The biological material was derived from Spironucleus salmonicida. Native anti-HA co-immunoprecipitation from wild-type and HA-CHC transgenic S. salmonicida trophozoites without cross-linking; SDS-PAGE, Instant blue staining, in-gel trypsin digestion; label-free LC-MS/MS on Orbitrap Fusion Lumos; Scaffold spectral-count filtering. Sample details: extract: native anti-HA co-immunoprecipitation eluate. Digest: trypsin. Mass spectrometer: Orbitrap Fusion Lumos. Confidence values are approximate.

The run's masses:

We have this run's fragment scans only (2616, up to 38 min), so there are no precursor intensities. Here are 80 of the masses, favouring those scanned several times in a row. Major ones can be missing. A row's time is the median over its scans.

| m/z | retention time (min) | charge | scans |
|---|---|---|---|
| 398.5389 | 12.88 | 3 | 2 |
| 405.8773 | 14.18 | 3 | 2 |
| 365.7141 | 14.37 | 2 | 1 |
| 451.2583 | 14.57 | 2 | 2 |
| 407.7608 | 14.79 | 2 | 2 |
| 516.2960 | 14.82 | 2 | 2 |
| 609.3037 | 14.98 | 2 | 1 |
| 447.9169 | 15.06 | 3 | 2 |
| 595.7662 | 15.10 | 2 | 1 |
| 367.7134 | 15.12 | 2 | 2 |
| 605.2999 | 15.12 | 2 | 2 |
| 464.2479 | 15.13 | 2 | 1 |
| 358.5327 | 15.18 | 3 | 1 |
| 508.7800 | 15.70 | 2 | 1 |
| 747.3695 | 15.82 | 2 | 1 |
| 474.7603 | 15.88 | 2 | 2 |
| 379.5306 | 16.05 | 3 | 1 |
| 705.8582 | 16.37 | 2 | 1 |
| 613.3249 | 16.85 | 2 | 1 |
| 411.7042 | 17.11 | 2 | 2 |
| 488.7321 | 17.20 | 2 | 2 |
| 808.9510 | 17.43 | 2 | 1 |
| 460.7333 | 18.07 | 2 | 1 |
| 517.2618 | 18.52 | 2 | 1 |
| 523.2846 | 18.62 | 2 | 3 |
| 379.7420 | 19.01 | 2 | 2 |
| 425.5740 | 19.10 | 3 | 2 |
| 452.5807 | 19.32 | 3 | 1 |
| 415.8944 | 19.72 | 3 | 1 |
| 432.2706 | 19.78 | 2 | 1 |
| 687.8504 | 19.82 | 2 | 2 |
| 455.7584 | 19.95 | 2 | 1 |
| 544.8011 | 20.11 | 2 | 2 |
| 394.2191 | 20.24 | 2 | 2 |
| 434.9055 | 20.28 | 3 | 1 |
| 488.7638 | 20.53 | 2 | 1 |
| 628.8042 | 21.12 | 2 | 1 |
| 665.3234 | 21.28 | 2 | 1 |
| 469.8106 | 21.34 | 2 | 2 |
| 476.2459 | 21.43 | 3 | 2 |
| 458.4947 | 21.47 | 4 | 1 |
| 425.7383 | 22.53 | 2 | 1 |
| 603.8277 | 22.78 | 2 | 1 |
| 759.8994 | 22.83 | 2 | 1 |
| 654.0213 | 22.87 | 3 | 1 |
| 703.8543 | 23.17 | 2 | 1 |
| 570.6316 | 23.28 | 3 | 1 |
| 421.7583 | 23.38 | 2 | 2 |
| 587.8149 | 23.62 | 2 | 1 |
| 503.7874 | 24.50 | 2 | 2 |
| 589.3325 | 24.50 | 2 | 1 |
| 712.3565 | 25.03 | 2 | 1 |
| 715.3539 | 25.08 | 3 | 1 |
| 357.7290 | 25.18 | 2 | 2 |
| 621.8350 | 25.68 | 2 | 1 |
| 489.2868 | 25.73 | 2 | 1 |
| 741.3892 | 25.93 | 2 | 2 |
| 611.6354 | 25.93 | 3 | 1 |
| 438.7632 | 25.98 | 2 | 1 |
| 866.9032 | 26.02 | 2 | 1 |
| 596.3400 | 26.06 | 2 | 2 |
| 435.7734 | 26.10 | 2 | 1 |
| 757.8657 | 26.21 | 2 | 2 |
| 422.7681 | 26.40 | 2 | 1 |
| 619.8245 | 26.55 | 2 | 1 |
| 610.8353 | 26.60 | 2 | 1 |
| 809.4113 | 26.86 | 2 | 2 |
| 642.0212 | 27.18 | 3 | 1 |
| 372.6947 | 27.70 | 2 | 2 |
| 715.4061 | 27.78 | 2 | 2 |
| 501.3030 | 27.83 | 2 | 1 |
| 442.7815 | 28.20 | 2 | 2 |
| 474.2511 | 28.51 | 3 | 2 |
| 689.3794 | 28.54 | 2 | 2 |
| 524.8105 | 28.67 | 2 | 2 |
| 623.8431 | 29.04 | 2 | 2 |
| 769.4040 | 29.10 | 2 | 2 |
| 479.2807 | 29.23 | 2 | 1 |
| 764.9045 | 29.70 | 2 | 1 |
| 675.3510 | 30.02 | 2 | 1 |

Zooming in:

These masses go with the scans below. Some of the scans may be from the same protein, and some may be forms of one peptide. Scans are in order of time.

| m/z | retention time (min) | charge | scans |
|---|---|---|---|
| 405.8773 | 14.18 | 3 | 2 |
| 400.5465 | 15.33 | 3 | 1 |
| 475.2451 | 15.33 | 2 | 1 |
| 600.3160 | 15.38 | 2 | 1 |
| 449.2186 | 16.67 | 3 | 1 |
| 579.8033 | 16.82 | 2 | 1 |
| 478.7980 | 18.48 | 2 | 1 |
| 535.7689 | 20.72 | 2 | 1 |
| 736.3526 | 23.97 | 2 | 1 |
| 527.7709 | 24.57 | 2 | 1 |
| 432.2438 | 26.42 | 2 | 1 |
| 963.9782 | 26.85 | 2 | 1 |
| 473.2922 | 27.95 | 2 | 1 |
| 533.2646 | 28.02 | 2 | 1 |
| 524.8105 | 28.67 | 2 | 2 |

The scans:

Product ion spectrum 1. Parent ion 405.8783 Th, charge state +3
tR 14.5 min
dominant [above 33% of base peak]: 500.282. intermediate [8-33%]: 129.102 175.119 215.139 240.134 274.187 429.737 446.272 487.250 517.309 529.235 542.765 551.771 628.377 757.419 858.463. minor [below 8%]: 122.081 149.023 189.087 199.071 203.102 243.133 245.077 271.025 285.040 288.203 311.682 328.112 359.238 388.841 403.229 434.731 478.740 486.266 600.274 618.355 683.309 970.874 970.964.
ID: IEDTEKPEVR, secure, 99%
From: Elongation factor 1-gamma (SS50377_14411, V6LQ48)
Peak identities: 500.28 = y4, 274.19 = y2, 628.38 = y5, 487.25 = y8²⁺, 551.77 = y9²⁺, 215.14 = a2, 542.77 = y9-H2O²⁺, 175.12 = y1, 757.42 = y6, 429.74 = y7²⁺, 858.46 = y7, 478.74 = y8-NH3²⁺, 403.23 = y3, 245.08 = int ED, 243.13 = b2

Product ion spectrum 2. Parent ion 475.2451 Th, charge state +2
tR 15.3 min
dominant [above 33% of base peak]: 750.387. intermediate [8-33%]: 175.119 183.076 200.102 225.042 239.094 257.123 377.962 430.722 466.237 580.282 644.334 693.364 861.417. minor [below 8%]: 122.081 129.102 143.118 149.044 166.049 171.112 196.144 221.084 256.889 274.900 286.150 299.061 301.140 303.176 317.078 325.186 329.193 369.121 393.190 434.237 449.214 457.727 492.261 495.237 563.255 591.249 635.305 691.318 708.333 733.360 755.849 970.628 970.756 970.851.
ID: AQGINYQR, secure, 99%
From: Ubiquitin carboxyl-terminal hydrolase (SS50377_28157, A0A9P8RUX8)
Peak identities: 750.39 = y6, 580.28 = y4, 200.10 = b2, 183.08 = b2-NH3, 466.24 = y3, 861.42 = y7-NH3, 257.12 = b3, 693.36 = y5, 175.12 = y1, 563.26 = y4-NH3, 449.21 = y3-NH3, 303.18 = y2, 286.15 = y2-NH3, 733.36 = y6-NH3, 143.12 = int GI-CO, 171.11 = int GI

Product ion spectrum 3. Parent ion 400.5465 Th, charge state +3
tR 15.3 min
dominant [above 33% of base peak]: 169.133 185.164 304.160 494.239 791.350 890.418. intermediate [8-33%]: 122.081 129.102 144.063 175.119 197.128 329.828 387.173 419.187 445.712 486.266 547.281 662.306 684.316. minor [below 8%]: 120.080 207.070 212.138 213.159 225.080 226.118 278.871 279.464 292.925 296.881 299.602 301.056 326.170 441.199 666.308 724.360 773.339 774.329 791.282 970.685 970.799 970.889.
ID: IVPVEDKDER, secure, 99%
From: Ribosomal protein L5 (SS50377_19211, V6LLC9)
Peak identities: 791.35 = y6, 304.16 = y2, 494.24 = y8²⁺, 185.16 = a2, 890.42 = y7, 169.13 = int VP-CO, 547.28 = y4, 662.31 = y5, 197.13 = int VP, 684.32 = int PVEDKD, 445.71 = y7²⁺, 175.12 = y1, 329.83 = y8³⁺, 387.17 = y6-H2O²⁺, 419.19 = y3, 213.16 = b2, 326.17 = int PVE, 773.34 = y6-H2O, 774.33 = y6-NH3, 441.20 = int PVED

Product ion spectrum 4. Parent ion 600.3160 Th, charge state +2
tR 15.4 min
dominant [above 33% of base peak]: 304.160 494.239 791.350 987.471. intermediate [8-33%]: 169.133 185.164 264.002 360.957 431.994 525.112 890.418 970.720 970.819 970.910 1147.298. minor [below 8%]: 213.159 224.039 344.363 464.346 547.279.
The same neutral mass as scan 3, at another charge and at about the same time. Recurring here: that scan's b2, y2, y4, y6, y7 and y8²⁺.
ID: IVPVEDKDER, secure, 99%
From: Ribosomal protein L5 (SS50377_19211, V6LLC9)
Peak identities: 987.47 = y8, 494.24 = y8²⁺, 791.35 = y6, 304.16 = y2, 890.42 = y7, 185.16 = a2, 213.16 = b2, 547.28 = y4

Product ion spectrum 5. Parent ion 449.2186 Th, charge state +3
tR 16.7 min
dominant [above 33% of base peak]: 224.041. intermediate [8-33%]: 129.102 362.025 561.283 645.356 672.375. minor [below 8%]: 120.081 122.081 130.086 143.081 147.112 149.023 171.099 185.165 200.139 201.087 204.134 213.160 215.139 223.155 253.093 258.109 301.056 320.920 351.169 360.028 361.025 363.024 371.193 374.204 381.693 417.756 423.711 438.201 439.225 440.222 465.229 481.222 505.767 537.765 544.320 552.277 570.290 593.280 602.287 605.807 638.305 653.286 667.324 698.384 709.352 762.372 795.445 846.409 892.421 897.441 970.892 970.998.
ID: AAELDHSALSGM(ox)K, probable, 90%
From: MMS19 nucleotide excision repair protein (SS50377_14378, V6LYC4)
Peak identities: 129.10 = y1-H2O, 645.36 = y7-CH4SO, 602.29 = y11²⁺, 143.08 = b2, 537.77 = y10²⁺, 709.35 = y7, 130.09 = y1-NH3, 570.29 = y11-CH4SO²⁺, 423.71 = y8²⁺, 147.11 = y1, 593.28 = y11-H2O²⁺, 438.20 = y4, 351.17 = y3, 374.20 = y4-CH4SO, 481.22 = y9²⁺, 505.77 = y10-CH4SO²⁺, 897.44 = y9-CH4SO, 846.41 = y8

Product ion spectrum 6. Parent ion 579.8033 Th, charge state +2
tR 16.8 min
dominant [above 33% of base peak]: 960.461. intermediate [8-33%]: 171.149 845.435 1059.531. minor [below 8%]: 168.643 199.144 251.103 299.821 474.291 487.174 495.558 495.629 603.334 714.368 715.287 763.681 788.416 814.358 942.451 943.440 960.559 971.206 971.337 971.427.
ID: VVDGGQEVEVK, secure, 99%
From: Uncharacterized protein (SS50377_12253, V6LSR1)
Peak identities: 960.46 = y9, 845.44 = y8, 1059.53 = y10, 171.15 = a2, 943.44 = y9-NH3, 942.45 = y9-H2O, 788.42 = y7, 603.33 = y5, 474.29 = y4, 714.37 = y6-NH3, 199.14 = b2

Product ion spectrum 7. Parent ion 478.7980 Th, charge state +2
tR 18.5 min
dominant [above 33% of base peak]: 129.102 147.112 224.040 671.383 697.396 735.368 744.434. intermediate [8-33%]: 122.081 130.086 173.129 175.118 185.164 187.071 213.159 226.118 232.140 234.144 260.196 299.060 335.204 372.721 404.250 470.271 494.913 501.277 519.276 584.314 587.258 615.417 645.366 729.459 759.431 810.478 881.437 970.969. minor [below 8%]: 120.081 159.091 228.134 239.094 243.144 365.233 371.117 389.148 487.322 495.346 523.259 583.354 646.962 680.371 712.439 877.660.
ID: GGLNKNILK, secure, 99%
From: MMS19 nucleotide excision repair protein (SS50377_14378, V6LYC4)
Peak identities: 129.10 = y1-H2O, 697.40 = b7, 147.11 = y1, 130.09 = y1-NH3, 584.31 = b6, 729.46 = y6, 470.27 = b5, 260.20 = y2, 615.42 = y5, 810.48 = b8, 487.32 = y4, 680.37 = b7-NH3, 228.13 = b3, 712.44 = y6-NH3, 365.23 = y6²⁺

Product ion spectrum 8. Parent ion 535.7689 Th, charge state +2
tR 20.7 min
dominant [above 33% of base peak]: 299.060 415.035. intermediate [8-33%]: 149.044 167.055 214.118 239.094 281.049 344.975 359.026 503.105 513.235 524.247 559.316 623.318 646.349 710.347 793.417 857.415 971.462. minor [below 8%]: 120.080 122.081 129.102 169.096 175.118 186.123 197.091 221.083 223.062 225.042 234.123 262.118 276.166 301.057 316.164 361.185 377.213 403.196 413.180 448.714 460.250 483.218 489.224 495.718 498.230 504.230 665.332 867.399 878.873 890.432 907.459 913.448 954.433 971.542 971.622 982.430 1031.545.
ID: VNFSVM(ox)TTR, secure, 99%
From: MMS19 nucleotide excision repair protein (SS50377_14378, V6LYC4)
Peak identities: 793.42 = y7-CH4SO, 710.35 = y6, 857.42 = y7, 646.35 = y6-CH4SO, 214.12 = b2, 623.32 = y5, 559.32 = y5-CH4SO, 524.25 = y4, 971.46 = y8, 907.46 = y8-CH4SO, 197.09 = b2-NH3, 120.08 = immonium F, 175.12 = y1, 460.25 = y4-CH4SO, 377.21 = y3, 954.43 = y8-NH3, 361.19 = b3, 186.12 = a2, 276.17 = y2

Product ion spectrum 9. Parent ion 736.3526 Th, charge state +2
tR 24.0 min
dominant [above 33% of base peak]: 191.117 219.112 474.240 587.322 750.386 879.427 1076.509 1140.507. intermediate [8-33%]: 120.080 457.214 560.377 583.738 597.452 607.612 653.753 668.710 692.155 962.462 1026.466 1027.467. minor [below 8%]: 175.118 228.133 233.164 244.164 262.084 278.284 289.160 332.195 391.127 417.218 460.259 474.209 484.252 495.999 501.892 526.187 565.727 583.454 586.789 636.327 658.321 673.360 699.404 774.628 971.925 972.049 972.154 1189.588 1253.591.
ID: AFINM(ox)EYIGQNR, secure, 99%
From: Uncharacterized protein (SS50377_12253, V6LSR1)
Peak identities: 474.24 = y4, 750.39 = y6, 879.43 = y7, 587.32 = y5, 219.11 = b2, 1076.51 = y9-CH4SO, 1140.51 = y9, 191.12 = a2, 962.46 = y8-CH4SO, 120.08 = immonium F, 1027.47 = y8 M+1, 1026.47 = y8, 457.21 = y4-NH3, 262.08 = int NM(ox), 417.22 = y3, 1253.59 = y10, 1189.59 = y10-CH4SO, 658.32 = b6-CH4SO, 332.20 = b3, 391.13 = int NM(ox)E, 289.16 = y2, 228.13 = int IN, 175.12 = y1

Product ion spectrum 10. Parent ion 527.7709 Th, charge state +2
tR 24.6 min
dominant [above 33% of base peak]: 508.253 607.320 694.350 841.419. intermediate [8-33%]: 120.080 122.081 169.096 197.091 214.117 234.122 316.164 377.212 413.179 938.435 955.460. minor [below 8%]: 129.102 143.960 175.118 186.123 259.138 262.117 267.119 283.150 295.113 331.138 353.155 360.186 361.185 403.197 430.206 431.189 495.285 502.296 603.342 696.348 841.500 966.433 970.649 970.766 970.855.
Compared with scan 8, this peptide measures about 16.00 Da lighter. Shared peaks include that scan's b2, b3, y1 and y3. Shifted by that mass: scan 8's y4 to 508.25, y5 to 607.32, y6 to 694.35, y7 to 841.42, y8 to 955.46.
ID: VNFSVMTTR, secure, 99%
From: MMS19 nucleotide excision repair protein (SS50377_14378, V6LYC4)
Peak identities: 841.42 = y7, 694.35 = y6, 607.32 = y5, 508.25 = y4, 214.12 = b2, 955.46 = y8, 377.21 = y3, 197.09 = b2-NH3, 234.12 = int NF-CO, 938.44 = y8-NH3, 120.08 = immonium F, 175.12 = y1, 186.12 = a2, 430.21 = b4-H2O, 361.19 = b3, 360.19 = y3-NH3, 262.12 = int NF, 431.19 = b4-NH3, 259.14 = y2-NH3

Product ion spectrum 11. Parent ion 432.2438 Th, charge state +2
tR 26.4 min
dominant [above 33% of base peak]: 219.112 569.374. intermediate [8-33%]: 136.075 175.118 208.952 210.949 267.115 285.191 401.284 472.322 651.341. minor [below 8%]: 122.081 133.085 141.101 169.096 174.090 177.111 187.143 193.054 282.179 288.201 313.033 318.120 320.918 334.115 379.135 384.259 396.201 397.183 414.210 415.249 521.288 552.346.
ID: YMPAILR, secure, 99%
From: Elongation factor 1-gamma (SS50377_14411, V6LQ48)
Peak identities: 569.37 = y5, 267.12 = a2, 472.32 = y4, 285.19 = y5²⁺, 136.08 = immonium Y, 175.12 = y1, 401.28 = y3, 169.10 = int PA, 282.18 = int PAI, 288.20 = y2, 552.35 = y5-NH3, 141.10 = int PA-CO, 384.26 = y3-NH3

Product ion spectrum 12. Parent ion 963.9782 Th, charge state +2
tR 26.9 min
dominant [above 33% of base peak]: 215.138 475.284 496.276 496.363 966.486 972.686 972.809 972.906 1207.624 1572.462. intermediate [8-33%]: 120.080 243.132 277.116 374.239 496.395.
ID: EIFENSLQEQSFTVQK, probable, 90%
From: Uncharacterized protein (SS50377_12253, V6LSR1)
Peak identities: 966.49 = y8, 1207.62 = y10, 475.28 = y4, 215.14 = a2, 243.13 = b2, 374.24 = y3, 277.12 = int FE, 120.08 = immonium F

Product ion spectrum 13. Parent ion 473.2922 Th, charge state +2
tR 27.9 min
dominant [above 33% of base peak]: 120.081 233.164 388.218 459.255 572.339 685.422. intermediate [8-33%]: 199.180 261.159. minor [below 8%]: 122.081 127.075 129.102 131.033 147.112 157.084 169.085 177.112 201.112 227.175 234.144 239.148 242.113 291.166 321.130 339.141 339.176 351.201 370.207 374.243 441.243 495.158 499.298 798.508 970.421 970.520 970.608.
ID: FLIIAPGSK, secure, 99%
From: Ubiquitin carboxyl-terminal hydrolase (SS50377_28157, A0A9P8RUX8)
Peak identities: 388.22 = y4, 233.16 = a2, 685.42 = y7, 120.08 = immonium F, 459.26 = y5, 572.34 = y6, 261.16 = b2, 199.18 = int LI-CO, 227.18 = int LI, 798.51 = y8, 370.21 = y4-H2O, 441.24 = y5-H2O, 374.24 = b3, 291.17 = y3, 242.11 = int PGS, 234.14 = y2, 129.10 = y1-H2O, 147.11 = y1

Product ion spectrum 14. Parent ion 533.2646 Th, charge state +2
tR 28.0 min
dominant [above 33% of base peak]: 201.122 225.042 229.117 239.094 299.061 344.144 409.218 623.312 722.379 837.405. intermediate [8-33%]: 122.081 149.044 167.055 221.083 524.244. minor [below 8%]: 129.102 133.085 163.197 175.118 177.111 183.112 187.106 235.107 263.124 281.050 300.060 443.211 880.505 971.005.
ID: DLDVVDSFR, secure, 99%
From: Ubiquitin carboxyl-terminal hydrolase (SS50377_28157, A0A9P8RUX8)
Peak identities: 837.41 = y7, 201.12 = a2, 623.31 = y5, 409.22 = y3, 722.38 = y6, 344.14 = b3, 229.12 = b2, 524.24 = y4, 235.11 = int SF, 175.12 = y1, 443.21 = b4

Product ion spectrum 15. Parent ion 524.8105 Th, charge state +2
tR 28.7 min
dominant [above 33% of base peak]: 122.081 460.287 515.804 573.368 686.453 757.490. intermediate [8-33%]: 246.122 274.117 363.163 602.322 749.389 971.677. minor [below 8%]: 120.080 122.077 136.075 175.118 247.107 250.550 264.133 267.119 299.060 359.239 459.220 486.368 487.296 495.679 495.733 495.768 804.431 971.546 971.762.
ID: QYAILTLAR, secure, 99%
From: MMS19 nucleotide excision repair protein (SS50377_14378, V6LYC4)
Peak identities: 573.37 = y5, 757.49 = y7, 515.80 = precursor-H2O²⁺, 686.45 = y6, 460.29 = y4, 274.12 = b2-H2O, 363.16 = b3, 264.13 = a2, 175.12 = y1, 136.08 = immonium Y, 459.22 = b4-NH3, 359.24 = y3

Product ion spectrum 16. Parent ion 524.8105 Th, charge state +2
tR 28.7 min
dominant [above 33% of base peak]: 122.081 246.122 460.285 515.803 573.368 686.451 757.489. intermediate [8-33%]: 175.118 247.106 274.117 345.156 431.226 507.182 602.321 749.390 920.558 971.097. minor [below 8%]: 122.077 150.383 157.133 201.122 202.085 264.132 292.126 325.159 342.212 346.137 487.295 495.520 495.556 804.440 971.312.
Same precursor as scan 15 and at about the same time. Recurring here: scan 15's y1, y4, y5, y6 and y7.
ID: QYAILTLAR, secure, 99%
From: MMS19 nucleotide excision repair protein (SS50377_14378, V6LYC4)
Peak identities: 573.37 = y5, 757.49 = y7, 515.80 = precursor-H2O²⁺, 686.45 = y6, 460.29 = y4, 345.16 = b3-H2O, 274.12 = b2-H2O, 175.12 = y1, 920.56 = y8, 346.14 = b3-NH3, 264.13 = a2, 342.21 = y3-NH3, 292.13 = b2

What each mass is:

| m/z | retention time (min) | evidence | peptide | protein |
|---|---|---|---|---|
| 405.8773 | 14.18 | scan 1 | IEDTEKPEVR | Elongation factor 1-gamma (V6LQ48) |
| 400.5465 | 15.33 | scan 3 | IVPVEDKDER | Ribosomal protein L5 (V6LLC9) |
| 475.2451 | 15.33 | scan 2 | AQGINYQR | Ubiquitin carboxyl-terminal hydrolase (A0A9P8RUX8) |
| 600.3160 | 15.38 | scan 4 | IVPVEDKDER | Ribosomal protein L5 (V6LLC9) |
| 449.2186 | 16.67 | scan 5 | AAELDHSALSGM(ox)K | MMS19 nucleotide excision repair protein (V6LYC4) |
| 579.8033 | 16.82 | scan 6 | VVDGGQEVEVK | Uncharacterized protein (V6LSR1) |
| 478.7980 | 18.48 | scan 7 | GGLNKNILK | MMS19 nucleotide excision repair protein (V6LYC4) |
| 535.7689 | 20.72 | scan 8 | VNFSVM(ox)TTR | MMS19 nucleotide excision repair protein (V6LYC4) |
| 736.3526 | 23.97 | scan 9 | AFINM(ox)EYIGQNR | Uncharacterized protein (V6LSR1) |
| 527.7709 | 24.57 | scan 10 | VNFSVMTTR | MMS19 nucleotide excision repair protein (V6LYC4) |
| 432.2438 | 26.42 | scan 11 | YMPAILR | Elongation factor 1-gamma (V6LQ48) |
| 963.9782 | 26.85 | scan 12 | EIFENSLQEQSFTVQK | Uncharacterized protein (V6LSR1) |
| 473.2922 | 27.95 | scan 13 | FLIIAPGSK | Ubiquitin carboxyl-terminal hydrolase (A0A9P8RUX8) |
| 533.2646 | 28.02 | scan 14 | DLDVVDSFR | Ubiquitin carboxyl-terminal hydrolase (A0A9P8RUX8) |
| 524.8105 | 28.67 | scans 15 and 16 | QYAILTLAR | MMS19 nucleotide excision repair protein (V6LYC4) |

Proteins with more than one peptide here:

- Scans 1 and 11: 2 peptides of Elongation factor 1-gamma (SS50377_14411, V6LQ48). These scans cover residues 48-54 and 341-350 of its 384 residues.
- Scans 2, 13 and 14: 3 peptides of Ubiquitin carboxyl-terminal hydrolase (SS50377_28157, A0A9P8RUX8). These scans cover residues 204-212, 468-476 and 478-485 of its 622 residues.
- Scans 5, 7, 8, 10, 15 and 16: 4 peptides of MMS19 nucleotide excision repair protein (SS50377_14378, V6LYC4). These scans cover residues 89-110, 563-571 and 659-667 of its 670 residues.
- Scans 6, 9 and 12: 3 peptides of Uncharacterized protein (SS50377_12253, V6LSR1). These scans cover residues 230-245, 523-533 and 537-548 of its 613 residues.